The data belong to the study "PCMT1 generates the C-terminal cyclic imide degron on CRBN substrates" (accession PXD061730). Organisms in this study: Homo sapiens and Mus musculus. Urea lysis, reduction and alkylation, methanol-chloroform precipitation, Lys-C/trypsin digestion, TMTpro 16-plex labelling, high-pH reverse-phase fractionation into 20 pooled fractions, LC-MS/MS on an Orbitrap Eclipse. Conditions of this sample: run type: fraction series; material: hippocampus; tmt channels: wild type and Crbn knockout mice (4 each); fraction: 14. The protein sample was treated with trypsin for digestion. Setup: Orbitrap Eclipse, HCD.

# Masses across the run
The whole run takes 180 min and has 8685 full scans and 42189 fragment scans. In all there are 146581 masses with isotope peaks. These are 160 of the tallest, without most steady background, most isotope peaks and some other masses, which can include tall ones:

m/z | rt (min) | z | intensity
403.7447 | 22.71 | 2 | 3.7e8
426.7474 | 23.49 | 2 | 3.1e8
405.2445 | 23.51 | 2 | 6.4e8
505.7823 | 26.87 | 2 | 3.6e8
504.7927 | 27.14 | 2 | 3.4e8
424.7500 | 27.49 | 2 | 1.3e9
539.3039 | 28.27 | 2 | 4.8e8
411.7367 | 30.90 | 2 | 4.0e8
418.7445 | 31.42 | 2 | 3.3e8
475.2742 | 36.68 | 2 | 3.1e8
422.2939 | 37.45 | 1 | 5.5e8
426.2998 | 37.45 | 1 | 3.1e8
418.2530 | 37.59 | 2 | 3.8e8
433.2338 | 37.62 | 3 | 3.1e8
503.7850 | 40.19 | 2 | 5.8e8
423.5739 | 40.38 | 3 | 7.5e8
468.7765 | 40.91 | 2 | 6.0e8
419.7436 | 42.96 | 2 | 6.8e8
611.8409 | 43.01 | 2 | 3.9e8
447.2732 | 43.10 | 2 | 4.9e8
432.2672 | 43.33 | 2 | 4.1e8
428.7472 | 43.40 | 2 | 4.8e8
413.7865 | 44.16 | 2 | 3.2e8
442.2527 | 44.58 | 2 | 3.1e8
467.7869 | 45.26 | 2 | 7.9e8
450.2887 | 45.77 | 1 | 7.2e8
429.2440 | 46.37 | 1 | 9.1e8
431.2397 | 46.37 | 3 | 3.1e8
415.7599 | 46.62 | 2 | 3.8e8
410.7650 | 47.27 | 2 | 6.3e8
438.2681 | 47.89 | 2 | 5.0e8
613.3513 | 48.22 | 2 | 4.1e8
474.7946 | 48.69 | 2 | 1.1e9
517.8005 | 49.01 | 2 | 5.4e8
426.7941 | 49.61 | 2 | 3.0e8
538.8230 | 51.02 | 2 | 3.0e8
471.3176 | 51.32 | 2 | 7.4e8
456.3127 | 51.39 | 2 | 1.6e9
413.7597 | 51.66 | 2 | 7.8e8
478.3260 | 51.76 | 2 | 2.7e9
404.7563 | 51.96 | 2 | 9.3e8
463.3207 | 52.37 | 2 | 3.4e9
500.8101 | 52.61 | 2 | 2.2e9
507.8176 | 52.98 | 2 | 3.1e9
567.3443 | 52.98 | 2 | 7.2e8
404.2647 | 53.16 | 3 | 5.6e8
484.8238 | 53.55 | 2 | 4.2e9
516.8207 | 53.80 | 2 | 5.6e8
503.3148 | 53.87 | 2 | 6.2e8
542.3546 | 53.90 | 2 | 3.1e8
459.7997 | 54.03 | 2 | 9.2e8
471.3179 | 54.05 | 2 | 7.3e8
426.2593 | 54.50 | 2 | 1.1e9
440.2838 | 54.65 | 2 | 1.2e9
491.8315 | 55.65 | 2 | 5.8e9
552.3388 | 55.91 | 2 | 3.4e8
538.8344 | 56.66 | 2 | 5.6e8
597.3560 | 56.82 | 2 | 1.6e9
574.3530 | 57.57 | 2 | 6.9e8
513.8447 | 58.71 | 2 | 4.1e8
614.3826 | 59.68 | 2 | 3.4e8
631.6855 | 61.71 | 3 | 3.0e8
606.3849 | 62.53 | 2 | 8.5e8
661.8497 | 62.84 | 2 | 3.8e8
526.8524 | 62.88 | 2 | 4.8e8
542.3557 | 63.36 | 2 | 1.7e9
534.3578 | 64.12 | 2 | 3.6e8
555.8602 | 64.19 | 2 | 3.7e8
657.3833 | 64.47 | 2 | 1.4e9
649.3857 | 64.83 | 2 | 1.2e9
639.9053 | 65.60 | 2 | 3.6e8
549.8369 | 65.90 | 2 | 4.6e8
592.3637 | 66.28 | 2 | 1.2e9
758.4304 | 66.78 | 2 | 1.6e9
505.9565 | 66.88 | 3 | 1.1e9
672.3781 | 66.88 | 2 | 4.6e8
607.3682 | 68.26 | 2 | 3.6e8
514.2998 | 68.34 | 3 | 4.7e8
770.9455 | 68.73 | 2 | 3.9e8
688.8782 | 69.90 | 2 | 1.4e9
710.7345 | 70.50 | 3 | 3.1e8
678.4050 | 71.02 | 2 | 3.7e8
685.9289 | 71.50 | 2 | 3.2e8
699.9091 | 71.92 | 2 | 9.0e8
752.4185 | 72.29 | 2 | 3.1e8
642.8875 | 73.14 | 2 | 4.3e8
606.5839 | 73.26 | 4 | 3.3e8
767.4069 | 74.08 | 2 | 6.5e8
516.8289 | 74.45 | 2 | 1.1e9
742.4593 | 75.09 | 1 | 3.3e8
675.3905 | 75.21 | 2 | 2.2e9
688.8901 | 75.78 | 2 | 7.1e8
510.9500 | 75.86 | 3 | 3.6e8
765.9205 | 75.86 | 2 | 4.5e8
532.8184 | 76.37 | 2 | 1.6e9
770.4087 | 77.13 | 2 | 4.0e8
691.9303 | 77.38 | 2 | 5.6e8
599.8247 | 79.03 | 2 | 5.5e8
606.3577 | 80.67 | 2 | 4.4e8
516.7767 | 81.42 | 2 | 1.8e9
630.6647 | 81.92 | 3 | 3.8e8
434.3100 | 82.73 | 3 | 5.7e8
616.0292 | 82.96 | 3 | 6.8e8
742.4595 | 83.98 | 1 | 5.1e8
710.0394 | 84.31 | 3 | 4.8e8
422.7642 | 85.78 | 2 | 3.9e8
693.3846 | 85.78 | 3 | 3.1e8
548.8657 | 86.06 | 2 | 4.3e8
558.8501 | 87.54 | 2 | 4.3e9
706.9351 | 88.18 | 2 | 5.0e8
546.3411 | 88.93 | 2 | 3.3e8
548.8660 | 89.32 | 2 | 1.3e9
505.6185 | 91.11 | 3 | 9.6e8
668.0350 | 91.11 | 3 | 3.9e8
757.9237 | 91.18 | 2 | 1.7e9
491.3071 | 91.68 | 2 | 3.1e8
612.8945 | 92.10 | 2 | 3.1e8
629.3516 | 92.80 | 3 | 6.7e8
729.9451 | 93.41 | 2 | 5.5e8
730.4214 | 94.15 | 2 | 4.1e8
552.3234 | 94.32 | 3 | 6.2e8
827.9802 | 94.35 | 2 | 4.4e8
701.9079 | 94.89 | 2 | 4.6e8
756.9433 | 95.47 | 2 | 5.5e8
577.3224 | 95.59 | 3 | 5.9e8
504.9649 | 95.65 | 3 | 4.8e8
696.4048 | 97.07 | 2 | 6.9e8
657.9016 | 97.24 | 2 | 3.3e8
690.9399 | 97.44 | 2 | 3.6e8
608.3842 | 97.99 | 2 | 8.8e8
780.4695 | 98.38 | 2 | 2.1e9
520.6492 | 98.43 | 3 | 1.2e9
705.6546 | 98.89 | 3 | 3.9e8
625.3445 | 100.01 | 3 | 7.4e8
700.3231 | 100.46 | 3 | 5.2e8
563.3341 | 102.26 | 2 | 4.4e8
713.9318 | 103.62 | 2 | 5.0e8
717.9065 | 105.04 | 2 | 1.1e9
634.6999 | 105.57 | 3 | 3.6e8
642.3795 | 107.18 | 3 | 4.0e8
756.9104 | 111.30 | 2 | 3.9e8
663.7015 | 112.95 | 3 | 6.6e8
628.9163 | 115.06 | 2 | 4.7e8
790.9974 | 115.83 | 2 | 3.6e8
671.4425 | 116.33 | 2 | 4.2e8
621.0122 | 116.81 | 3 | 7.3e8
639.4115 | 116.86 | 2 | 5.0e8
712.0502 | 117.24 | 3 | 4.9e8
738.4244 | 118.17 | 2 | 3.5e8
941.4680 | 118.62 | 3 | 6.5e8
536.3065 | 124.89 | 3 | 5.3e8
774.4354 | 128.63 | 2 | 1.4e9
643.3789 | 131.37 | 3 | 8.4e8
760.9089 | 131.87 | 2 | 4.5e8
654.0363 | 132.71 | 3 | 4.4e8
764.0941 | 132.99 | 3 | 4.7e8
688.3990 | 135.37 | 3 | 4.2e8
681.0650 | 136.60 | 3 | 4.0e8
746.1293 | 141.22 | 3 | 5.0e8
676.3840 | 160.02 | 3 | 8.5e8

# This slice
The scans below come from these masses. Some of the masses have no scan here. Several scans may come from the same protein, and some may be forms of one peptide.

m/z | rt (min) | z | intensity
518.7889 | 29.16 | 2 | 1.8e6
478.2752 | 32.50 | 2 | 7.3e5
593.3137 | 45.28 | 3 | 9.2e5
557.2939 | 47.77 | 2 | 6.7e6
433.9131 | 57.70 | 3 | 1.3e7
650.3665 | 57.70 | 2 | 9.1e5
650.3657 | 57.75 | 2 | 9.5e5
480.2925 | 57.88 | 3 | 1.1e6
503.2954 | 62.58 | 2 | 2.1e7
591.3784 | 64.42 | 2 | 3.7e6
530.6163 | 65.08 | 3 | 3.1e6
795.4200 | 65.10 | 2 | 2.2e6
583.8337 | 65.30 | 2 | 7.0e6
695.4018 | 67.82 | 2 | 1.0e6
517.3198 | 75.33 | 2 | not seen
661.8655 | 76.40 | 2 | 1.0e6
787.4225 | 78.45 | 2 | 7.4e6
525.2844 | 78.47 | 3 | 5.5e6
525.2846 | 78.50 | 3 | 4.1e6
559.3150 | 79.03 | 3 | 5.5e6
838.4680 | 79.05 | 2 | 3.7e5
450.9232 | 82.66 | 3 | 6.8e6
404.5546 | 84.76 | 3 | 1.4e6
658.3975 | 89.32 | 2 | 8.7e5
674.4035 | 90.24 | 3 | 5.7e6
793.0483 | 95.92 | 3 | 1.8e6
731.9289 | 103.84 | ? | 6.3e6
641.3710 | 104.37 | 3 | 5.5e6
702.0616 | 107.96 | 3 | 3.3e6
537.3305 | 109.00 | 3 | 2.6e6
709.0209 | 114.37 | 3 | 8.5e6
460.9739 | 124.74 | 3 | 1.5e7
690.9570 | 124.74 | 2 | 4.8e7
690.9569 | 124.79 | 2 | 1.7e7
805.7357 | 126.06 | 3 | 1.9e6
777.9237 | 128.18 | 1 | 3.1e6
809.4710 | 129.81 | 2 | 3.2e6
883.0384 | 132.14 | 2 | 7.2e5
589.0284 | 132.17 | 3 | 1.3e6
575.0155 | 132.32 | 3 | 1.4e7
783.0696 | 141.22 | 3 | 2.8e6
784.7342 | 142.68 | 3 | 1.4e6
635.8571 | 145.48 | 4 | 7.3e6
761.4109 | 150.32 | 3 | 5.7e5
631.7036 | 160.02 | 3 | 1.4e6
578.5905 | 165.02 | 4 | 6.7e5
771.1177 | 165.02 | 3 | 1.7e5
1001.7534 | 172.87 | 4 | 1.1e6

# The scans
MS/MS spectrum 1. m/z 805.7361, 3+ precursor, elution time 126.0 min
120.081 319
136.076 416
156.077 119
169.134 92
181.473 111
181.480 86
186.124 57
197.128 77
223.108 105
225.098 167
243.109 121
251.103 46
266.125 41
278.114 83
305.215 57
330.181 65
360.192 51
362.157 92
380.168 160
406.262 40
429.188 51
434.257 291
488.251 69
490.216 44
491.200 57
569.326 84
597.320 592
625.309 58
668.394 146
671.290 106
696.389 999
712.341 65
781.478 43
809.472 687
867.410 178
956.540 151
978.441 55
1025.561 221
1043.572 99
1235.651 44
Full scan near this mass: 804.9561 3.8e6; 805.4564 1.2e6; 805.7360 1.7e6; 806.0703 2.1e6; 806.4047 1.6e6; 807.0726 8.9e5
Peak identities:
mz,ion
156.077,y1+
243.109,y2+
380.168,y3+
671.290,y5+
867.410,y7+
434.257,b1+
597.320,b2+
696.389,b3+
809.472,b4+
956.540,b5+
1043.572,b6+
225.098,y2-H2O+
362.157,y3-H2O+
490.216,y4-H2O+
491.200,y4-NH3+
978.441,y8-H2O+
1025.561,b6-H2O+
406.262,a1+
569.326,a2+
668.394,a3+
781.478,a4+
169.134,int(PV-CO)
197.128,int(PV)
223.108,int(SY-CO)
251.103,int(SY)
266.125,int(QH)
278.114,int(YN)
360.192,int(PVY)
429.188,int(YQH)
488.251,int(PVYQ)
625.309,int(PVYQH)
712.341,int(PVYQHS)
120.081,immonium F
136.076,immonium Y
305.215,intact tag
Sequence: [TMTpro]-EYVLFSYNVEPVYQHSH - 0.99
From: A-type potassium channel modulatory protein DPP6 (Dpp6, Q9Z218)

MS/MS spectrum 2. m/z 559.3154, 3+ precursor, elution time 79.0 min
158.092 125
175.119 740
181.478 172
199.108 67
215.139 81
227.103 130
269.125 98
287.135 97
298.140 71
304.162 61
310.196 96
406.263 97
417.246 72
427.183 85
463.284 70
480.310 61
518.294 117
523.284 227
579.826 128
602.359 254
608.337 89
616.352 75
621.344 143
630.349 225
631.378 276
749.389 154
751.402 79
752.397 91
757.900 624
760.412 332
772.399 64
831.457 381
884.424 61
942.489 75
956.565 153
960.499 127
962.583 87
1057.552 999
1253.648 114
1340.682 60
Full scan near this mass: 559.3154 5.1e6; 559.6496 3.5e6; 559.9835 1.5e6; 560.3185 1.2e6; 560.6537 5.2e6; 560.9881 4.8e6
Peak identities:
mz,ion
175.119,y1+
304.162,y2+
417.246,y3+
518.294,y4+
631.378,y5+
831.457,y7+
960.499,y8+
1057.552,y9+
406.263,b1+
463.284,b2+
310.196,b3++
523.284,b7++
579.826,b8++
630.349,b9++
158.092,y1-NH3+
287.135,y2-NH3+
942.489,y8-H2O+
1253.648,y11-NH3+
602.359,b3-NH3+
621.344,b9-H2O++
199.108,int(PE-CO)
215.139,int(LT)
227.103,int(PE)
298.140,int(PEA)
427.183,int(PEAE)
Sequence: [TMTpro]-TGRPEAELTLER - 0.99
From: Valine--tRNA ligase, mitochondrial (Vars2, Q3U2A8)

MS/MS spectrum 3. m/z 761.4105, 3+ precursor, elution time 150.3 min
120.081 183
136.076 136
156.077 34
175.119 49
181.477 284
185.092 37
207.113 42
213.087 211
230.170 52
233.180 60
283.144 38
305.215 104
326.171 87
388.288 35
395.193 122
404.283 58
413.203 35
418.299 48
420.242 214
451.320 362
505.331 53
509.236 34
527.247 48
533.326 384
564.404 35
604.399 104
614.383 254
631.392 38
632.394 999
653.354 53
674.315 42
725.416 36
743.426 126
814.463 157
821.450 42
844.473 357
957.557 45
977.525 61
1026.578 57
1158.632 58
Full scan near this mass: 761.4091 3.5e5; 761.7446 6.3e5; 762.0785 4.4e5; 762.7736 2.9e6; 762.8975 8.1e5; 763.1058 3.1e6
Peak identities:
mz,ion
451.320,y1+
614.383,y2+
743.426,y3+
814.463,y4+
977.525,y5+
420.242,b1+
533.326,b2+
632.394,b3+
844.473,b5+
957.557,b6+
1158.632,b8+
725.416,y3-H2O+
1026.578,b7-H2O+
505.331,a2+
604.399,a3+
185.092,int(PD-CO)
213.087,int(PD)
326.171,int(PDL)
413.203,int(PDLS)
527.247,int(PDLSN)
674.315,int(PDLSNF)
120.081,immonium F
136.076,immonium Y
305.215,intact tag
Sequence: [TMTpro]-DLVPDLSNFYAQ[Deamidated]YK[TMTpro] - 0.99
From: Succinate dehydrogenase [ubiquinone] iron-sulfur subunit, mitochondrial (Sdhb, Q9CQA3)

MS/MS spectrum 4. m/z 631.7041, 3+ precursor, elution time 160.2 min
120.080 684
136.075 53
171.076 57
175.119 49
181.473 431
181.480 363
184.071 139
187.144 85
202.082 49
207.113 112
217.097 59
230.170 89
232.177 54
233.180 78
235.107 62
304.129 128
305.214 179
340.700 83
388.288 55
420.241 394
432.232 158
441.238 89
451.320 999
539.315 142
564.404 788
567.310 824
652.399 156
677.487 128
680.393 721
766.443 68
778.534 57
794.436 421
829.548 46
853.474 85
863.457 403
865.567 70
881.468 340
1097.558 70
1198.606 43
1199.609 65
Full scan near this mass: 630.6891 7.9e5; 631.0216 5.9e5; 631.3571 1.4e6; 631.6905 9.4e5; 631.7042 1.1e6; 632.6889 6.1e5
Peak identities:
mz,ion
451.320,y1+
564.404,y2+
677.487,y3+
778.534,y4+
865.567,y5+
420.241,b1+
567.310,b2+
680.393,b3+
794.436,b4+
881.468,b5+
863.457,b5-H2O+
1097.558,b7-H2O+
1198.606,b8-H2O+
539.315,a2+
652.399,a3+
766.443,a4+
853.474,a5+
184.071,int(NS-H2O)
202.082,int(NS)
207.113,int(SF-CO)
217.097,int(SF-H2O)
235.107,int(SF)
120.080,immonium F
305.214,intact tag
Sequence: [TMTpro]-DFLNSFSTLLK[TMTpro] - 0.99
From: Guanylate cyclase soluble subunit alpha-1 (Gucy1a1, Q9ERL9)

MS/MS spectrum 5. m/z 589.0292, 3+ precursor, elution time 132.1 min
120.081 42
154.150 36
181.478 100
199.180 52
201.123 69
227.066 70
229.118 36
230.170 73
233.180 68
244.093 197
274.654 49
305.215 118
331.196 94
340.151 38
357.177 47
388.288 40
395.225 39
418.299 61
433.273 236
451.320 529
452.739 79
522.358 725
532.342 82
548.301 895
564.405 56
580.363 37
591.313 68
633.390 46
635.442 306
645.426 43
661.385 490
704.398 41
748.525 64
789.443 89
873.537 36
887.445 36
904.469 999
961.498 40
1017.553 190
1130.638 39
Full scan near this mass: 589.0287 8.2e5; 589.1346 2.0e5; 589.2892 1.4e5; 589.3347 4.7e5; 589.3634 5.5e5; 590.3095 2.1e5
Peak identities:
mz,ion
451.320,y1+
522.358,y2+
635.442,y3+
748.525,y4+
433.273,b1+
548.301,b2+
661.385,b3+
789.443,b4+
904.469,b5+
1017.553,b6+
1130.638,b7+
887.445,b5-NH3+
633.390,a3+
201.123,int(DL-CO)
229.118,int(DL)
244.093,int(QD)
357.177,int(DLQ)
305.215,intact tag
Sequence: [TMTpro]-QDLQDLLIAK[TMTpro] - 0.99
From: Cingulin-like protein 1 (Cgnl1, Q6AW69)

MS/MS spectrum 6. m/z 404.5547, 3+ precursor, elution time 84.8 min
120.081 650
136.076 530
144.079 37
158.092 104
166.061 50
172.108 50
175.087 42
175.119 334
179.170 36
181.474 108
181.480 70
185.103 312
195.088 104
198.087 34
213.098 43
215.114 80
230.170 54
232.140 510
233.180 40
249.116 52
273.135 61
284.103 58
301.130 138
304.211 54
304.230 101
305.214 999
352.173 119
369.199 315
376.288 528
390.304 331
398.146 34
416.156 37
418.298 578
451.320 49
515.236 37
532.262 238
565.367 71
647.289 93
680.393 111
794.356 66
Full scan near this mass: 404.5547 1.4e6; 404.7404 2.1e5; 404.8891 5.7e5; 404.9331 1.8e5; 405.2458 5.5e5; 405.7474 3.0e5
Peak identities:
mz,ion
175.119,y1+
232.140,y2+
369.199,y3+
185.103,y3++
532.262,y4+
647.289,y5+
794.356,y6+
418.298,b1+
565.367,b2+
680.393,b3+
158.092,y1-NH3+
215.114,y2-NH3+
352.173,y3-NH3+
515.236,y4-NH3+
390.304,a1+
195.088,int(HG)
273.135,int(YH-CO)
301.130,int(YH)
416.156,int(DYH)
120.081,immonium F
136.076,immonium Y
305.214,intact tag
Sequence: [TMTpro]-LFDYHGR - 0.99
From: RNA-binding Raly-like protein (Ralyl, Q8BTF8)

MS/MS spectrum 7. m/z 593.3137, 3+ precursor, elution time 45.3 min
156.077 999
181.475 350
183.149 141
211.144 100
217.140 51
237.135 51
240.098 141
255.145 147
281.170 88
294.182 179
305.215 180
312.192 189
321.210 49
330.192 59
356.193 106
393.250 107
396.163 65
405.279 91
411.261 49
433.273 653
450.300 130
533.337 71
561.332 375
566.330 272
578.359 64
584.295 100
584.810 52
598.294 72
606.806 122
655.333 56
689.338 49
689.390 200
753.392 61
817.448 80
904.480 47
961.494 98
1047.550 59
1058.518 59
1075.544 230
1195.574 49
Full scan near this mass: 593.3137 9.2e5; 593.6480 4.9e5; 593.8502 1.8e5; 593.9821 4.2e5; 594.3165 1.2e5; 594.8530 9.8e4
Peak identities:
mz,ion
156.077,y1+
255.145,y2+
356.193,y3+
566.330,y5+
433.273,b1+
561.332,b2+
689.390,b3+
817.448,b4+
904.480,b5+
961.494,b6+
1075.544,b7+
606.806,b8++
655.333,b9++
237.135,y2-H2O+
1058.518,b7-NH3+
1195.574,b8-NH3+
598.294,b8-NH3++
753.392,b11-H2O++
405.279,a1+
533.337,a2+
1047.550,a7+
183.149,int(PI-CO)
211.144,int(PI)
294.182,int(PIT-H2O)
312.192,int(PIT)
396.163,int(SGNH)
411.261,int(PITV)
305.215,intact tag
Sequence: [TMTpro]-QQQQSGNHPITVH - 0.99
From: Receptor-type tyrosine-protein phosphatase alpha (Ptpra, P18052)

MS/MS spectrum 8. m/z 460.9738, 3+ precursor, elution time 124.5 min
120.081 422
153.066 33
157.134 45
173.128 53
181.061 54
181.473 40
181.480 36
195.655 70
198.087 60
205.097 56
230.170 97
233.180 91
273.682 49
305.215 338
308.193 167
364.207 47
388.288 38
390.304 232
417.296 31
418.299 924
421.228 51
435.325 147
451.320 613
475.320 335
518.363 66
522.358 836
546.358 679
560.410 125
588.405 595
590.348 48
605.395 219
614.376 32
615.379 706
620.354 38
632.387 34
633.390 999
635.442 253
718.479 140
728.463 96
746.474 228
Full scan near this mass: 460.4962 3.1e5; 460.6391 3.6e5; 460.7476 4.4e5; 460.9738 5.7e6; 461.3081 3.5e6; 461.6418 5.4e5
Peak identities:
mz,ion
451.320,y1+
522.358,y2+
635.442,y3+
418.299,b1+
546.358,b2+
633.390,b3+
746.474,b4+
615.379,b3-H2O+
728.463,b4-H2O+
390.304,a1+
518.363,a2+
605.395,a3+
718.479,a4+
305.215,intact tag
Sequence: [TMTpro]-LQSLLAK[TMTpro] - 0.99
From: Cytoplasmic dynein 1 light intermediate chain 1 (Dync1li1, Q8R1Q8)

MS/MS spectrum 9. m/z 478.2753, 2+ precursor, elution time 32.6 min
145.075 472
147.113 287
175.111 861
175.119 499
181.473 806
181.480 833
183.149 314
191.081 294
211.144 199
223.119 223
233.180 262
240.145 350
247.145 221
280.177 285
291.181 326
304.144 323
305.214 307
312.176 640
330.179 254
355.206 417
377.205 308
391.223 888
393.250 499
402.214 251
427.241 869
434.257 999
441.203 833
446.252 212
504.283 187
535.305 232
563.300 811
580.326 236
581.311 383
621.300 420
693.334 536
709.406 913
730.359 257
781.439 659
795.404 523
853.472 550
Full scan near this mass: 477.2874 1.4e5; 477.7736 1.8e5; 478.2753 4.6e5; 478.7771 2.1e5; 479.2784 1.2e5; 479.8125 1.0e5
Peak identities: none made
Sequence: unknown

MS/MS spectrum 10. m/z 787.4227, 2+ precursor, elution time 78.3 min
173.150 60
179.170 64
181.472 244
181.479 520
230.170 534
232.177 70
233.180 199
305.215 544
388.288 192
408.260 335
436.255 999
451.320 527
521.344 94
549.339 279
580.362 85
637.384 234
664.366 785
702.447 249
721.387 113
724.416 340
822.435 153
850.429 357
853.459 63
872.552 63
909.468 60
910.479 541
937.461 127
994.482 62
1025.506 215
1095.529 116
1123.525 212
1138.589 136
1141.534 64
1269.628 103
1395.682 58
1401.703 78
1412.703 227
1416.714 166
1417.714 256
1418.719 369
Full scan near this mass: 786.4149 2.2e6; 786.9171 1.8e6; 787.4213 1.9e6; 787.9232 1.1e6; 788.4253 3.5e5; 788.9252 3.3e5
Peak identities:
mz,ion
451.320,y1+
580.362,y2+
637.384,y3+
724.416,y4+
853.459,y5+
910.479,y6+
1025.506,y7+
1138.589,y8+
436.255,b1+
549.339,b2+
664.366,b3+
721.387,b4+
850.429,b5+
937.461,b6+
994.482,b7+
1123.525,b8+
408.260,a1+
521.344,a2+
822.435,a5+
909.468,a6+
1095.529,a8+
305.215,intact tag
Sequence: [TMTpro]-MIDGESGEK[TMTpro] - 0.99
From: Voltage-dependent calcium channel subunit alpha-2/delta-1 (Cacna2d1, O08532)

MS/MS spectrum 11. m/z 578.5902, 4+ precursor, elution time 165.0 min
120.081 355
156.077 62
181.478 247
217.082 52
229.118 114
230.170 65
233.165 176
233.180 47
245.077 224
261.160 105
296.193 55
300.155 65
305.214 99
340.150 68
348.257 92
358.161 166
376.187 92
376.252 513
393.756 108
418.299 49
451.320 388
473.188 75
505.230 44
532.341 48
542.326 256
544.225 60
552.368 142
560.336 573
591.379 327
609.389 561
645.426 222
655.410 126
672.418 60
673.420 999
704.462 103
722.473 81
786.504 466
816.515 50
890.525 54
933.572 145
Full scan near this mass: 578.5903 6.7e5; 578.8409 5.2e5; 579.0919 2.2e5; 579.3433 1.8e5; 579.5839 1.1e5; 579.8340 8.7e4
Peak identities:
mz,ion
451.320,y1+
552.368,y2+
609.389,y3+
722.473,y4+
376.252,b1+
560.336,b3+
673.420,b4+
786.504,b5+
933.572,b6+
591.379,y3-H2O+
296.193,y3-H2O++
704.462,y4-H2O+
890.525,y6-H2O+
542.326,b3-H2O+
655.410,b4-H2O+
348.257,a1+
532.341,a3+
645.426,a4+
217.082,int(DE-CO)
229.118,int(ID)
233.165,int(IF-CO)
245.077,int(DE)
261.160,int(IF)
300.155,int(LDA)
340.150,int(IDE-H2O)
358.161,int(IDE)
376.187,int(FID)
473.188,int(DELD)
505.230,int(FIDE)
120.081,immonium F
305.214,intact tag
Sequence: [TMTpro]-APSIIFIDELDAIGTK[TMTpro] - 0.99
From: 26S proteasome regulatory subunit 6A (Psmc3, O88685)

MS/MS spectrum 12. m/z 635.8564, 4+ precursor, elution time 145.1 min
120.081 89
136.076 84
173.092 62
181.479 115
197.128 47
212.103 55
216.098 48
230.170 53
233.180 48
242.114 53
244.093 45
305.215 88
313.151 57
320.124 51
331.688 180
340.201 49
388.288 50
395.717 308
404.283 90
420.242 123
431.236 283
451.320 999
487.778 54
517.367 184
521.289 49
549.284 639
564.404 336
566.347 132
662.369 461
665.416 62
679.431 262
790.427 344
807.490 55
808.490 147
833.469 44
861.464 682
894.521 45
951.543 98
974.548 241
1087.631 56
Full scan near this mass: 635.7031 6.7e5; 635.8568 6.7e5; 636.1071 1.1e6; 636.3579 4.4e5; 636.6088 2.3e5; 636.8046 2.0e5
Peak identities:
mz,ion
451.320,y1+
564.404,y2+
679.431,y3+
807.490,y4+
894.521,y5+
951.543,y6+
420.242,b1+
549.284,b2+
662.369,b3+
790.427,b4+
861.464,b5+
974.548,b6+
1087.631,b7+
521.289,a2+
833.469,a5+
173.092,int(TA)
216.098,int(SQ)
244.093,int(QD)
305.215,intact tag
Sequence: [TMTpro]-DELQALLTATGTAGSQDIK[TMTpro] - 0.55; else [TMTpro]-DELQALLAATSTAGSQDIK[TMTpro] - 0.45
From: Alpha-1-syntrophin (Snta1, Q61234), if the peptide is right

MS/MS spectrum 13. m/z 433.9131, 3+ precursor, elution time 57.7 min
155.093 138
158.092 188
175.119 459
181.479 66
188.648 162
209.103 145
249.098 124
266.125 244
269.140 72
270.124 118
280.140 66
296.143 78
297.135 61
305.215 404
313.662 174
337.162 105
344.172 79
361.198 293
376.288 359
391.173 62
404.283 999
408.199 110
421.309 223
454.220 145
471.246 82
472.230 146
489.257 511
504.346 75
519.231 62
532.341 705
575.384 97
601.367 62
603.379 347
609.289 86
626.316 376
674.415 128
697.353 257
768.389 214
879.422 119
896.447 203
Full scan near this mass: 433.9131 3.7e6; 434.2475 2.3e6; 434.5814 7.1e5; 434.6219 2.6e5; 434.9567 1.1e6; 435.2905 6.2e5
Peak identities:
mz,ion
175.119,y1+
361.198,y2+
489.257,y3+
626.316,y4+
313.662,y4++
697.353,y5+
768.389,y6+
896.447,y7+
404.283,b1+
532.341,b2+
603.379,b3+
674.415,b4+
158.092,y1-NH3+
344.172,y2-NH3+
471.246,y3-H2O+
472.230,y3-NH3+
609.289,y4-NH3+
879.422,y7-NH3+
376.288,a1+
504.346,a2+
575.384,a3+
209.103,int(AH)
266.125,int(HQ)
280.140,int(AAH)
337.162,int(AHQ)
408.199,int(QAAH)
305.215,intact tag
Sequence: [TMTpro]-VQAAHQWR - 0.99
From: Voltage-dependent calcium channel subunit alpha-2/delta-1 (Cacna2d1, O08532)

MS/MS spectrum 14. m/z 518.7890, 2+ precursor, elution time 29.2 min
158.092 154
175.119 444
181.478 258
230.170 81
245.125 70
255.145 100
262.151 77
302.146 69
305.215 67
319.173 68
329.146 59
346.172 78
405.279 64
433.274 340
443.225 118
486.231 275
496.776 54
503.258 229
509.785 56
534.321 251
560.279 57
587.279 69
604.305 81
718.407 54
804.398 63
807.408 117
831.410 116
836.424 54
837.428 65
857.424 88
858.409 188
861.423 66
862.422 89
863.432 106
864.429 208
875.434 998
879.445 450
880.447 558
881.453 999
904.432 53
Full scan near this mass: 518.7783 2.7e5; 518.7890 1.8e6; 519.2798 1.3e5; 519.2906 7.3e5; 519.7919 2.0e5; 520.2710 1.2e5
Peak identities:
mz,ion
175.119,y1+
262.151,y2+
319.173,y3+
503.258,y5+
604.305,y6+
433.274,b1+
534.321,b2+
718.407,b4+
158.092,y1-NH3+
245.125,y2-NH3+
302.146,y3-NH3+
486.231,y5-NH3+
587.279,y6-NH3+
405.279,a1+
509.785,parent-H2O++
329.146,int(PSGS)
305.215,intact tag
Sequence: [TMTpro]-QTPSGSR - 0.99
From: F-box only protein 42 (Fbxo42, Q6PDJ6) (or a close relative)

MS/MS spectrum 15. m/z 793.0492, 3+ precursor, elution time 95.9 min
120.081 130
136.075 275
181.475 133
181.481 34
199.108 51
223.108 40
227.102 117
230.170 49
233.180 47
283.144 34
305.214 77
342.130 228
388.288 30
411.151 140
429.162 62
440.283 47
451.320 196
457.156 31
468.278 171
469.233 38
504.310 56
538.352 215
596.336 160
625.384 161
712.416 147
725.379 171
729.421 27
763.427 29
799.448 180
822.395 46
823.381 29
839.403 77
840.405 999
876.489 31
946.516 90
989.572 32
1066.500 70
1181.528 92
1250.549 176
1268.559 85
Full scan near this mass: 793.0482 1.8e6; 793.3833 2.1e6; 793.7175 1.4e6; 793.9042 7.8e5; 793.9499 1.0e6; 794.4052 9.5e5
Peak identities:
mz,ion
451.320,y1+
538.352,y2+
625.384,y3+
712.416,y4+
799.448,y5+
946.516,y6+
468.278,b1+
596.336,b2+
725.379,b3+
840.405,b4+
1066.500,b6+
1181.528,b7+
1268.559,b8+
822.395,b4-H2O+
823.381,b4-NH3+
1250.549,b8-H2O+
440.283,a1+
199.108,int(PE-CO)
227.102,int(PE)
342.130,int(EDP)
429.162,int(PEDS)
457.156,int(DPED)
120.081,immonium F
136.075,immonium Y
305.214,intact tag
Sequence: [TMTpro]-YQEDPEDSYFSSSSK[TMTpro] - 0.99
From: ADP-ribosylation factor GTPase-activating protein 3 (Arfgap3, Q9D8S3)

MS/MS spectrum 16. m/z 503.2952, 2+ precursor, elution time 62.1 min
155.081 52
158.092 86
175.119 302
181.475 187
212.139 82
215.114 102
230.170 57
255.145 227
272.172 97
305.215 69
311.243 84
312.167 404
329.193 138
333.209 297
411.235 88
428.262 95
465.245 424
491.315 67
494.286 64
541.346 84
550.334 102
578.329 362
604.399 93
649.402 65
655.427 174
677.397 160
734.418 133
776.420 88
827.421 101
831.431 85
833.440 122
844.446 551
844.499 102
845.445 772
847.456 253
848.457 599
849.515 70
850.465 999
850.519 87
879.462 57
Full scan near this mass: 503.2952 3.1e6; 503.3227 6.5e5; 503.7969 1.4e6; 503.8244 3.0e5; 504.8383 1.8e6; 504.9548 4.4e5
Peak identities:
mz,ion
175.119,y1+
272.172,y2+
329.193,y3+
428.262,y4+
578.329,b3+
677.397,b4+
734.418,b5+
158.092,y1-NH3+
255.145,y2-NH3+
312.167,y3-NH3+
411.235,y4-NH3+
550.334,a3+
649.402,a4+
494.286,parent-H2O++
305.215,intact tag
Sequence: [TMTpro]-MAAVGPR - 0.90
From: E3 ubiquitin-protein ligase TRIM7 (TRIM7, Q9C029, Homo sapiens)

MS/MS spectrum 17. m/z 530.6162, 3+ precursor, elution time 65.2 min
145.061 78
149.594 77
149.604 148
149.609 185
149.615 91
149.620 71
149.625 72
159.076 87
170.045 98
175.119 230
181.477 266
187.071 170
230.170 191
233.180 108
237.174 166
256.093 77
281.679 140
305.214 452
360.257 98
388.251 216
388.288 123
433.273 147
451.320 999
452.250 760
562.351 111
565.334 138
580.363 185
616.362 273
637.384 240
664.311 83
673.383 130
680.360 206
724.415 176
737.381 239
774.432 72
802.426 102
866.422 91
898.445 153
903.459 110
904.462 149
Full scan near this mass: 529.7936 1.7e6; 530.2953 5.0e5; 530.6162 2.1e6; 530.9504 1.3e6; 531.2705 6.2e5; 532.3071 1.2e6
Compared with scan 10, this peptide measures about 16.00 Da heavier. The peaks in common include scan 10's y1+, y2+, y3+ and y4+. Shifted by that mass: scan 10's b1+ to 452.250, b2+ to 565.334, b3+ to 680.360, b4+ to 737.381, b5+ to 866.422.
Peak identities:
mz,ion
451.320,y1+
580.363,y2+
637.384,y3+
724.415,y4+
452.250,b1+
565.334,b2+
680.360,b3+
737.381,b4+
866.422,b5+
562.351,y2-H2O+
281.679,y2-H2O++
616.362,b3-CH4SO+
673.383,b4-CH4SO+
802.426,b5-CH4SO+
145.061,int(SG)
159.076,int(GE-CO)
187.071,int(GE)
305.214,intact tag
Sequence: [TMTpro]-M[Oxidation]IDGESGEK[TMTpro] - 0.99
From: Voltage-dependent calcium channel subunit alpha-2/delta-1 (Cacna2d1, O08532)

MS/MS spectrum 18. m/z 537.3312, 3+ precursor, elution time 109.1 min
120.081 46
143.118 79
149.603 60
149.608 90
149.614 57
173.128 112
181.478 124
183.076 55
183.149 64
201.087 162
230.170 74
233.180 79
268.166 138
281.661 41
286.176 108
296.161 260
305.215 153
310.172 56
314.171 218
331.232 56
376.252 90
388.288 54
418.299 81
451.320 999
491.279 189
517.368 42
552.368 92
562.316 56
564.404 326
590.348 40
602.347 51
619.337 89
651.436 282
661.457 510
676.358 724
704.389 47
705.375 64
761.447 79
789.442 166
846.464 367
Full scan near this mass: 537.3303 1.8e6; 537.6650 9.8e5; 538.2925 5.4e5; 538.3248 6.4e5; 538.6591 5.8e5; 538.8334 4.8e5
Peak identities:
mz,ion
451.320,y1+
564.404,y2+
651.436,y3+
376.252,b1+
491.279,b2+
562.316,b3+
619.337,b4+
676.358,b5+
789.442,b6+
846.464,b7+
761.447,a6+
305.215,intact tag
Sequence: [TMTpro]-ADAGGLGISIK[TMTpro] - 0.99
From: Alpha-1-syntrophin (Snta1, Q61234)

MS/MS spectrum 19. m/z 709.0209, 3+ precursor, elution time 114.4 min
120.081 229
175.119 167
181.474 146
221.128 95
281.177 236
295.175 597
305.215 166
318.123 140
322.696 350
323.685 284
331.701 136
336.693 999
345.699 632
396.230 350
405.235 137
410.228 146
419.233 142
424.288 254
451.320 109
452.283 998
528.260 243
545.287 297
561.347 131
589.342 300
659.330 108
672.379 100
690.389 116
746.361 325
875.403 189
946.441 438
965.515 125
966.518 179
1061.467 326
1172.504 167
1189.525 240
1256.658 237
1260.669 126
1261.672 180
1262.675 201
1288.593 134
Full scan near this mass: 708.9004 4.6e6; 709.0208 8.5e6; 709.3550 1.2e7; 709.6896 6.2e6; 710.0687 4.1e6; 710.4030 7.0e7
Peak identities:
mz,ion
175.119,y1+
545.287,y4+
659.330,y5+
746.361,y6+
875.403,y7+
946.441,y8+
1061.467,y9+
1189.525,y10+
1288.593,y11+
452.283,b1+
589.342,b2+
295.175,b2++
690.389,b3+
345.699,b3++
419.233,b4++
318.123,y2-NH3+
528.260,y4-NH3+
1172.504,y10-NH3+
672.379,b3-H2O+
336.693,b3-H2O++
410.228,b4-H2O++
424.288,a1+
561.347,a2+
120.081,immonium F
305.215,intact tag
Sequence: [TMTpro]-FHTFVQDAESNPLC[Carbamidomethyl]R - 0.99
From: Rho guanine nucleotide exchange factor 12 (Arhgef12, Q8R4H2)

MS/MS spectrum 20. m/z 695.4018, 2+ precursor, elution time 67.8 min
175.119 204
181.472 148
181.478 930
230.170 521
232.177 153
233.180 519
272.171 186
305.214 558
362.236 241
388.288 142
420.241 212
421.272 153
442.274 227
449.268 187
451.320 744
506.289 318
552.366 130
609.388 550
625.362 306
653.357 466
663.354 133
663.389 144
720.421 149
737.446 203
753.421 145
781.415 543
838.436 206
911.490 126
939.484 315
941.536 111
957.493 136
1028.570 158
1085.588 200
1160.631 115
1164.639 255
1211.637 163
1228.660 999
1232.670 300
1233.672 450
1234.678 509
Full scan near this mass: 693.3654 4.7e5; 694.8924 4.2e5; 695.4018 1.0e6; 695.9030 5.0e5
Peak identities:
mz,ion
451.320,y1+
552.366,y2+
609.388,y3+
737.446,y4+
941.536,y6+
1028.570,y7+
362.236,b1+
449.268,b2+
506.289,b3+
653.357,b4+
781.415,b5+
838.436,b6+
939.484,b7+
720.421,y4-NH3+
421.272,a2+
625.362,a4+
753.421,a5+
911.490,a7+
305.214,intact tag
Sequence: [TMTpro]-GSGFQGTK[TMTpro] - 0.99
From: A-type potassium channel modulatory protein DPP6 (Dpp6, Q9Z218)

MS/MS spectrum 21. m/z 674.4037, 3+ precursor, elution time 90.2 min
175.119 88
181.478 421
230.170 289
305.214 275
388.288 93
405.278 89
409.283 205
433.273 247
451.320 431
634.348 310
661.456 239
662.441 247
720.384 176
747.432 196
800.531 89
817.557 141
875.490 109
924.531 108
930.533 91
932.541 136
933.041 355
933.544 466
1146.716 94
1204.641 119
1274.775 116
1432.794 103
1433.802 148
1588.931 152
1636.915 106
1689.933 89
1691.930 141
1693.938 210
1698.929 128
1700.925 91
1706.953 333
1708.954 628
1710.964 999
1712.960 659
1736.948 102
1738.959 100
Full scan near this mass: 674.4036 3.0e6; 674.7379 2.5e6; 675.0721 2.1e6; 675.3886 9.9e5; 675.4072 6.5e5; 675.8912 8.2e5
Peak identities:
mz,ion
451.320,y1+
661.456,y3+
817.557,y4+
409.283,y4++
1146.716,y7+
1274.775,y8+
1588.931,y11+
433.273,b1+
634.348,b3+
747.432,b4+
875.490,b5+
1204.641,b8+
800.531,y4-NH3+
405.278,a1+
305.214,intact tag
Sequence: [TMTpro]-QSNIQTLDRPIK[TMTpro] - 0.99
From: BTB/POZ domain-containing protein KCTD16 (Kctd16, Q5DTY9)

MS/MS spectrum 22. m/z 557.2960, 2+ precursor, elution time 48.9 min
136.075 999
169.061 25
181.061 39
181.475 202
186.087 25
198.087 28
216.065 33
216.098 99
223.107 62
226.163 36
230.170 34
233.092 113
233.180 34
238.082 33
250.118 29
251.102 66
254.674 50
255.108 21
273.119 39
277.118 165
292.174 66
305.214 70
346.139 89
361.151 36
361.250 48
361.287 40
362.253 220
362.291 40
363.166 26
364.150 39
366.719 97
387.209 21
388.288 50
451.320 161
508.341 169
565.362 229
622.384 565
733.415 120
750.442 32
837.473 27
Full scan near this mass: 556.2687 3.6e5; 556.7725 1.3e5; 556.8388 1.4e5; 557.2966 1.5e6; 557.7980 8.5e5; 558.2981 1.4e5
Peak identities:
mz,ion
451.320,y1+
508.341,y2+
565.362,y3+
622.384,y4+
750.442,y5+
837.473,y6+
277.118,b2+
364.150,b3+
733.415,y5-NH3+
346.139,b3-H2O+
186.087,int(QG)
198.087,int(SQ-H2O)
216.098,int(SQ)
223.107,int(YS-CO)
233.092,int(YS-H2O)
251.102,int(YS)
255.108,int(SQG-H2O)
273.119,int(SQG)
136.075,immonium Y
305.214,intact tag
Sequence: [Acetyl]-AYSQGGGK[TMTpro] - 0.99
From: Histone deacetylase 2 (Hdac2, P70288)

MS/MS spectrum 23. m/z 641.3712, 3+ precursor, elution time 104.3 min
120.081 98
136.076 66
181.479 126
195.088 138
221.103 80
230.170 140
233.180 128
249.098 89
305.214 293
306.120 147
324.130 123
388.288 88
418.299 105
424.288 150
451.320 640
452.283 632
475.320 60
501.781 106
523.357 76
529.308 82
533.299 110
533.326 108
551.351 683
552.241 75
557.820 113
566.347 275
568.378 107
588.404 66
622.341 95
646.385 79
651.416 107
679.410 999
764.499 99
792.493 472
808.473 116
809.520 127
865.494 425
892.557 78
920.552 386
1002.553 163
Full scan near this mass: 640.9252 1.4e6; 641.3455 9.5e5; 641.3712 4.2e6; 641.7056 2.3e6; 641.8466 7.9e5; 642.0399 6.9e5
Peak identities:
mz,ion
451.320,y1+
566.347,y2+
808.473,y4+
865.494,y5+
1002.553,y6+
501.781,y6++
452.283,b1+
551.351,b2+
679.410,b3+
792.493,b4+
920.552,b5+
529.308,b6++
557.820,b7++
622.341,b8++
424.288,a1+
523.357,a2+
651.416,a3+
764.499,a4+
892.557,a5+
195.088,int(HG)
306.120,int(HGE-H2O)
324.130,int(HGE)
120.081,immonium F
305.214,intact tag
Sequence: [TMTpro]-FVQLQHGEIDK[TMTpro] - 0.99
From: Cytoplasmic polyadenylation element-binding protein 4 (Cpeb4, Q7TN98)

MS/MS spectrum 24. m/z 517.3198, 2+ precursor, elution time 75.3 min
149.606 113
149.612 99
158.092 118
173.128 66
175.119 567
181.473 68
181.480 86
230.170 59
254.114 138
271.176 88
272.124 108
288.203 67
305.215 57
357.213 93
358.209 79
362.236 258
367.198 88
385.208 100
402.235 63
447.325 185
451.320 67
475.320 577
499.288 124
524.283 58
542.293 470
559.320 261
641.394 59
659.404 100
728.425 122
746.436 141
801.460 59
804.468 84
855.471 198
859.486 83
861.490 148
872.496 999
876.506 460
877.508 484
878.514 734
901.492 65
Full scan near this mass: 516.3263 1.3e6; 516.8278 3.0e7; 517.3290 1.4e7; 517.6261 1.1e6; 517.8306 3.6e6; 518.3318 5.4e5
Peak identities:
mz,ion
175.119,y1+
288.203,y2+
559.320,y5+
362.236,b1+
475.320,b2+
659.404,b4+
746.436,b5+
158.092,y1-NH3+
271.176,y2-NH3+
358.209,y3-NH3+
542.293,y5-NH3+
641.394,b4-H2O+
728.425,b5-H2O+
447.325,a2+
254.114,int(PSS-H2O)
272.124,int(PSS)
385.208,int(IPSS)
305.215,intact tag
Sequence: [TMTpro]-GIPSSLR - 0.99
From: TBC1 domain family member 10B (Tbc1d10b, Q8BHL3)

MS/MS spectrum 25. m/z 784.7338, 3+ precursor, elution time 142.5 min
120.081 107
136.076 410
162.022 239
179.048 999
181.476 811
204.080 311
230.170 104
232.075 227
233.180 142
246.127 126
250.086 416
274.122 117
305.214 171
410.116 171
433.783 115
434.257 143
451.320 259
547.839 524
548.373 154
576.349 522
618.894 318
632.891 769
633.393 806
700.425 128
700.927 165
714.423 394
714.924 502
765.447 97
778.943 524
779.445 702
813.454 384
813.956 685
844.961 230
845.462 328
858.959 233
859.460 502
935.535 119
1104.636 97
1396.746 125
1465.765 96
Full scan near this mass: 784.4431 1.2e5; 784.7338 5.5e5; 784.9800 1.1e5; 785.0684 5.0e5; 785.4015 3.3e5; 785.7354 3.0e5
Peak identities:
mz,ion
179.048,y1+
250.086,y2+
410.116,y3+
434.257,b1+
433.783,b2++
547.839,b4++
576.349,b5++
632.891,b6++
714.423,b7++
778.943,b8++
858.959,b9++
232.075,y2-H2O+
136.076,immonium Y
305.214,intact tag
633.393,b6++ iso1
714.924,b7++ iso1
779.445,b8++ iso1
Sequence: [TMTpro]-EK[TMTpro]LDGLYEC[Carbamidomethyl]ILC[Carbamidomethyl]AC[Carbamidomethyl] - 0.99
From: Succinate dehydrogenase [ubiquinone] iron-sulfur subunit, mitochondrial (Sdhb, Q9CQA3)

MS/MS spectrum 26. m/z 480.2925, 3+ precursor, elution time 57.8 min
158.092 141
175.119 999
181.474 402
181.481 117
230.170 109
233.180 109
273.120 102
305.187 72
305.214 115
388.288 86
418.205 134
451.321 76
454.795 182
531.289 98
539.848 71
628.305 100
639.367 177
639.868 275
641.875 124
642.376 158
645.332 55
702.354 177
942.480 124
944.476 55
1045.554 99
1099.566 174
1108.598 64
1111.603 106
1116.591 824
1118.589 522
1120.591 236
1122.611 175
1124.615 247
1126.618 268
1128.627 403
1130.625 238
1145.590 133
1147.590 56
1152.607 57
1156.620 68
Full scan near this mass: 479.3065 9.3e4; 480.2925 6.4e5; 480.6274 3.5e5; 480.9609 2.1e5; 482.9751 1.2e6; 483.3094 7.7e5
Peak identities:
mz,ion
175.119,y1+
418.205,y4+
531.289,y5+
645.332,y6+
702.354,y7+
454.795,b3++
539.848,b5++
158.092,y1-NH3+
273.120,y2-NH3+
628.305,y6-NH3+
305.214,intact tag
Sequence: [TMTpro]-K[TMTpro]GNLGADR - 0.99
From: Formin-like protein 1 (Fmnl1, Q9JL26)

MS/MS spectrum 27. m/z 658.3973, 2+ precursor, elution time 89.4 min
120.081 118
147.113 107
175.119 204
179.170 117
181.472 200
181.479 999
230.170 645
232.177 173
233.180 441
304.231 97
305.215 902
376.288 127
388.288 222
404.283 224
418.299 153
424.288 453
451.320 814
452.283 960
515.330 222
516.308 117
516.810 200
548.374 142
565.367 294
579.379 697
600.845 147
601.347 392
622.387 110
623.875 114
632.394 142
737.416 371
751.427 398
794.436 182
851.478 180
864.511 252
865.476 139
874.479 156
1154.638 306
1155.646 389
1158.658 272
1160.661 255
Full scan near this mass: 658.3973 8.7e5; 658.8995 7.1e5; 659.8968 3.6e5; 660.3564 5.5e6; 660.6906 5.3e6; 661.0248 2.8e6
Peak identities:
mz,ion
451.320,y1+
579.379,y3+
751.427,y5+
864.511,y6+
452.283,b1+
565.367,b2+
622.387,b3+
737.416,b4+
794.436,b5+
865.476,b6+
424.288,a1+
120.081,immonium F
305.215,intact tag
Sequence: [TMTpro]-FIGDGAK[TMTpro] - 0.99
From: 26S proteasome regulatory subunit 6A (Psmc3, O88685)

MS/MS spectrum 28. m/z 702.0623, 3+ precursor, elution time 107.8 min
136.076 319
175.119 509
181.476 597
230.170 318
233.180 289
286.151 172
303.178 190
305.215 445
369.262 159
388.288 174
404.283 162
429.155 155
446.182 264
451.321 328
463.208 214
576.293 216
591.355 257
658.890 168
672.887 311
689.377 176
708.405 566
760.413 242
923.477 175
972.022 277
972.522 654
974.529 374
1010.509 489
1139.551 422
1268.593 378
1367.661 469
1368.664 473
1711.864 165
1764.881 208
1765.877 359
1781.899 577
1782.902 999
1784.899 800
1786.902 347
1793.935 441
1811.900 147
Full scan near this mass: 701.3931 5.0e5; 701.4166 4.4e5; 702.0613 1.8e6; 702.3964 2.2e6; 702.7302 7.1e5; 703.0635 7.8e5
Peak identities:
mz,ion
175.119,y1+
303.178,y2+
463.208,y3+
576.293,y4+
689.377,y5+
760.413,y6+
923.477,y7+
1010.509,y8+
1139.551,y9+
1268.593,y10+
1367.661,y11+
369.262,b1++
591.355,b5++
672.887,b6++
708.405,b7++
286.151,y2-NH3+
446.182,y3-NH3+
136.076,immonium Y
305.215,intact tag
1368.664,y11+ iso1
Sequence: [TMTpro]-K[TMTpro]VEESYALLC[Carbamidomethyl]QR - 0.99
From: Rho guanine nucleotide exchange factor 12 (Arhgef12, Q8R4H2)

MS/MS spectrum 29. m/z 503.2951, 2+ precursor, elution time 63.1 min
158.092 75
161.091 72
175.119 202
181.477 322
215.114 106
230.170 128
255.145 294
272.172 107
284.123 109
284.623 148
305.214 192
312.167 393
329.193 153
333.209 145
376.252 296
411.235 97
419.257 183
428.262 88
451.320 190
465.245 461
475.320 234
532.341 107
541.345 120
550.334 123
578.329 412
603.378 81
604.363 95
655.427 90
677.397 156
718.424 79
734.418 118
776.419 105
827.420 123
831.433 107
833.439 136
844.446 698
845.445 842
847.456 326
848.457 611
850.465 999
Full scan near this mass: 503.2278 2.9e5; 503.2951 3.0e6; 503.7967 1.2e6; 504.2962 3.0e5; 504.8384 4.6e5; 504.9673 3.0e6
The same precursor as scan 16. Recurring here: that scan's b3+, b4+, b5+, y1+, y2+, y3+ and y4+.
Peak identities:
mz,ion
175.119,y1+
272.172,y2+
329.193,y3+
428.262,y4+
578.329,b3+
677.397,b4+
734.418,b5+
158.092,y1-NH3+
255.145,y2-NH3+
312.167,y3-NH3+
411.235,y4-NH3+
550.334,a3+
305.214,intact tag
Sequence: [TMTpro]-MAAVGPR - 0.90
From: E3 ubiquitin-protein ligase TRIM7 (TRIM7, Q9C029, Homo sapiens)

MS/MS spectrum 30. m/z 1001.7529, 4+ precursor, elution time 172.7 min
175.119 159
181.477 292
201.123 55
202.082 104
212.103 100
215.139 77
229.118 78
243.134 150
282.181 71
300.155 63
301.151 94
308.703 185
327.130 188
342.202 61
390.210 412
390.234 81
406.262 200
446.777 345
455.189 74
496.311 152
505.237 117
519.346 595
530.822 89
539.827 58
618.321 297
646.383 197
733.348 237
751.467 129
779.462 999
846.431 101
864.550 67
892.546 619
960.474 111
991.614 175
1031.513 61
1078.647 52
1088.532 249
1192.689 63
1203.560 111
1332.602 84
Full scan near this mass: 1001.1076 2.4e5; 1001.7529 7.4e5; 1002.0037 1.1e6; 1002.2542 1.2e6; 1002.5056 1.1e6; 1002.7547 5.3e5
Peak identities:
mz,ion
175.119,y1+
390.210,y3+
505.237,y4+
618.321,y5+
733.348,y6+
846.431,y7+
960.474,y8+
1031.513,y9+
1088.532,y10+
1203.560,y11+
1332.602,y12+
406.262,b1+
519.346,b2+
779.462,b4+
892.546,b5+
991.614,b6+
1078.647,b7+
1192.689,b8+
301.151,y5-NH3++
751.467,a4+
864.550,a5+
201.123,int(LD-CO)
202.082,int(SN)
212.103,int(PN)
215.139,int(IE-CO)
229.118,int(LD)
243.134,int(IE)
327.130,int(DPN)
342.202,int(VIE)
455.189,int(PNDQ)
Sequence: [TMTpro]-TLPYLVSNVIELLDVDPNDQEEDGANIDLDSQR - 0.99
From: 26S proteasome regulatory subunit 6A (Psmc3, O88685)

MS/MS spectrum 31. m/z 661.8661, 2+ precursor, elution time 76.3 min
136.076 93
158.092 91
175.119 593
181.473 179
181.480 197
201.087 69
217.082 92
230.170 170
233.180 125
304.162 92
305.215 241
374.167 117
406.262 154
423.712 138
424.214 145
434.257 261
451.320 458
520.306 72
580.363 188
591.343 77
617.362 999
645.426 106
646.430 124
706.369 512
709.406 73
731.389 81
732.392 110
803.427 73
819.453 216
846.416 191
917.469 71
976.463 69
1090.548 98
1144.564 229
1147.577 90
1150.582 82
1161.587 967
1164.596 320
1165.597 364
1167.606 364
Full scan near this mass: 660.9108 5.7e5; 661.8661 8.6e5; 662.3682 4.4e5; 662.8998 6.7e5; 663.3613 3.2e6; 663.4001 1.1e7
Peak identities:
mz,ion
175.119,y1+
304.162,y2+
617.362,y5+
732.392,y6+
803.427,y7+
917.469,y8+
406.262,b1+
520.306,b2+
591.343,b3+
706.369,b4+
819.453,b5+
158.092,y1-NH3+
374.167,y3-NH3+
305.215,intact tag
Sequence: [TMTpro]-TNADLLSER - 0.99
From: Cingulin-like protein 1 (Cgnl1, Q6AW69)

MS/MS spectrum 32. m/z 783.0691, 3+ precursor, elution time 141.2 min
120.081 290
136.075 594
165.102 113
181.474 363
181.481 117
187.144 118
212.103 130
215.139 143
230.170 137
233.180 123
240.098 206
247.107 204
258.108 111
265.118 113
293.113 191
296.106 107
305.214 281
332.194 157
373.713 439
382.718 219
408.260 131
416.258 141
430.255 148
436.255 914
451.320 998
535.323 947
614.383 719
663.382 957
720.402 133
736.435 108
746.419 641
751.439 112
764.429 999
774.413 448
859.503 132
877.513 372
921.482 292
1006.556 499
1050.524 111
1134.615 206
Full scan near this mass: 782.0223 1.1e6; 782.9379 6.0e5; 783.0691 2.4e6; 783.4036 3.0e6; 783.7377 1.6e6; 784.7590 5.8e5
Peak identities:
mz,ion
451.320,y1+
614.383,y2+
774.413,y3+
921.482,y4+
1050.524,y5+
436.255,b1+
535.323,b2+
663.382,b3+
764.429,b4+
877.513,b5+
1006.556,b6+
1134.615,b7+
746.419,b4-H2O+
859.503,b5-H2O+
408.260,a1+
736.435,a4+
187.144,int(TL-CO)
215.139,int(TL)
240.098,int(EQ-H2O)
258.108,int(EQ)
265.118,int(YE-CO)
293.113,int(YE)
120.081,immonium F
136.075,immonium Y
305.214,intact tag
Sequence: [TMTpro]-MVQTLEQYEFC[Carbamidomethyl]YK[TMTpro] - 0.99
From: Receptor-type tyrosine-protein phosphatase alpha (Ptpra, P18052) (or a close relative)

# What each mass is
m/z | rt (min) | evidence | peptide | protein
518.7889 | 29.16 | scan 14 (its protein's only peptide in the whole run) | [TMTpro]-QTPSGSR | Fbxo42 (or a close relative) (rests on one peptide)
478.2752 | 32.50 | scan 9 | unassigned | -
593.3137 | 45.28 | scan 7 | [TMTpro]-QQQQSGNHPITVH | Ptpra
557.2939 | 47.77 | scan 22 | [Acetyl]-AYSQGGGK[TMTpro] | Hdac2
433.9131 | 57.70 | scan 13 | [TMTpro]-VQAAHQWR | Cacna2d1
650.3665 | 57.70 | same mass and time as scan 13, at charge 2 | [TMTpro]-VQAAHQWR | Cacna2d1
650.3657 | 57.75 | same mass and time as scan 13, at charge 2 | [TMTpro]-VQAAHQWR | Cacna2d1
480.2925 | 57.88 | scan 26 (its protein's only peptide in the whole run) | [TMTpro]-K[TMTpro]GNLGADR | Fmnl1 (rests on one peptide)
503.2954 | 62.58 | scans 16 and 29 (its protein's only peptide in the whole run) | [TMTpro]-MAAVGPR | TRIM7 (rests on one peptide)
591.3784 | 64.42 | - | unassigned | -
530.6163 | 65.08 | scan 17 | [TMTpro]-M[Oxidation]IDGESGEK[TMTpro] | Cacna2d1
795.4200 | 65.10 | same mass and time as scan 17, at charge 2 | [TMTpro]-M[Oxidation]IDGESGEK[TMTpro] | Cacna2d1
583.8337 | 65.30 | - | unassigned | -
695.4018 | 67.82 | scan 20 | [TMTpro]-GSGFQGTK[TMTpro] | Dpp6
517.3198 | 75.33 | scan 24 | [TMTpro]-GIPSSLR | Tbc1d10b
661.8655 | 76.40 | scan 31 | [TMTpro]-TNADLLSER | Cgnl1
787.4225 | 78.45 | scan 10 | [TMTpro]-MIDGESGEK[TMTpro] | Cacna2d1
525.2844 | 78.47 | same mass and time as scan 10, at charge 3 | [TMTpro]-MIDGESGEK[TMTpro] | Cacna2d1
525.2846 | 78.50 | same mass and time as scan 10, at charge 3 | [TMTpro]-MIDGESGEK[TMTpro] | Cacna2d1
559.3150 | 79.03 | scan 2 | [TMTpro]-TGRPEAELTLER | Vars2
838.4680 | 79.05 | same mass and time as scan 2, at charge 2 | [TMTpro]-TGRPEAELTLER | Vars2
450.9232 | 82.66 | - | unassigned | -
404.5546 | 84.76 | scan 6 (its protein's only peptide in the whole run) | [TMTpro]-LFDYHGR | Ralyl (rests on one peptide)
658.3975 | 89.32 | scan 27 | [TMTpro]-FIGDGAK[TMTpro] | Psmc3
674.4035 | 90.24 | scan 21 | [TMTpro]-QSNIQTLDRPIK[TMTpro] | Kctd16
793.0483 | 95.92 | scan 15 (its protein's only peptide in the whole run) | [TMTpro]-YQEDPEDSYFSSSSK[TMTpro] | Arfgap3 (rests on one peptide)
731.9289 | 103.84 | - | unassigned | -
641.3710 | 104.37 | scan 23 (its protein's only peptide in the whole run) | [TMTpro]-FVQLQHGEIDK[TMTpro] | Cpeb4 (rests on one peptide)
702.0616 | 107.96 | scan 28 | [TMTpro]-K[TMTpro]VEESYALLC[Carbamidomethyl]QR | Arhgef12
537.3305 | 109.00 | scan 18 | [TMTpro]-ADAGGLGISIK[TMTpro] | Snta1
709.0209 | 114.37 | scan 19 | [TMTpro]-FHTFVQDAESNPLC[Carbamidomethyl]R | Arhgef12
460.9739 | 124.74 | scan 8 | [TMTpro]-LQSLLAK[TMTpro] | Dync1li1
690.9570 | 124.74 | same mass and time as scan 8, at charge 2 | [TMTpro]-LQSLLAK[TMTpro] | Dync1li1
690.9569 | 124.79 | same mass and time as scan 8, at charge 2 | [TMTpro]-LQSLLAK[TMTpro] | Dync1li1
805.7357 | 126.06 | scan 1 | [TMTpro]-EYVLFSYNVEPVYQHSH | Dpp6
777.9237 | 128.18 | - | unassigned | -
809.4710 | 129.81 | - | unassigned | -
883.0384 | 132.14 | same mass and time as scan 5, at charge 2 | [TMTpro]-QDLQDLLIAK[TMTpro] | Cgnl1
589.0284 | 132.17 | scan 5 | [TMTpro]-QDLQDLLIAK[TMTpro] | Cgnl1
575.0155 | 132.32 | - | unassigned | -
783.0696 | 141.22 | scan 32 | [TMTpro]-MVQTLEQYEFC[Carbamidomethyl]YK[TMTpro] | Ptpra (or a close relative)
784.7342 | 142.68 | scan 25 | [TMTpro]-EK[TMTpro]LDGLYEC[Carbamidomethyl]ILC[Carbamidomethyl]AC[Carbamidomethyl] | Sdhb
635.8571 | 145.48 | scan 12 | [TMTpro]-DELQALLTATGTAGSQDIK[TMTpro] (uncertain) | Snta1, if the peptide is right
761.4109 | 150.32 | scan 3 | [TMTpro]-DLVPDLSNFYAQ[Deamidated]YK[TMTpro] | Sdhb
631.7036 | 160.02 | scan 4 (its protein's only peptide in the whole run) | [TMTpro]-DFLNSFSTLLK[TMTpro] | Gucy1a1 (rests on one peptide)
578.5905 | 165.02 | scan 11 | [TMTpro]-APSIIFIDELDAIGTK[TMTpro] | Psmc3
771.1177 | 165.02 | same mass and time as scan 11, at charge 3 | [TMTpro]-APSIIFIDELDAIGTK[TMTpro] | Psmc3
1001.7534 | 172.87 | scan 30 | [TMTpro]-TLPYLVSNVIELLDVDPNDQEEDGANIDLDSQR | Psmc3

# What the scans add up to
- Scans 1 and 20: 2 peptides of A-type potassium channel modulatory protein DPP6 (Dpp6, Q9Z218). These scans cover residues 138-154 and 603-610 of its 804 residues.
- Scans 3 and 25: 2 peptides of Succinate dehydrogenase [ubiquinone] iron-sulfur subunit, mitochondrial (Sdhb, Q9CQA3). These scans cover residues 140-153 and 180-193 of its 282 residues.
- Scans 5 and 31: 2 peptides of Cingulin-like protein 1 (Cgnl1, Q6AW69). These scans cover residues 733-742 and 1078-1086 of its 1297 residues.
- Scans 7 and 32: 2 peptides of Receptor-type tyrosine-protein phosphatase alpha (Ptpra, P18052). These scans cover residues 746-758 and 801-813 of its 829 residues. 1 of the peptides could also come from a close relative.
- Scans 10, 13 and 17: 2 peptides of Voltage-dependent calcium channel subunit alpha-2/delta-1 (Cacna2d1, O08532). These scans cover residues 107-114 and 578-586 of its 1103 residues.
- Scans 11, 27 and 30: 3 peptides of 26S proteasome regulatory subunit 6A (Psmc3, O88685). These scans cover residues 88-120, 263-269 and 282-297 of its 442 residues.
- Scans 19 and 28: 2 peptides of Rho guanine nucleotide exchange factor 12 (Arhgef12, Q8R4H2). These scans cover residues 908-922 and 1518-1529 of its 1543 residues.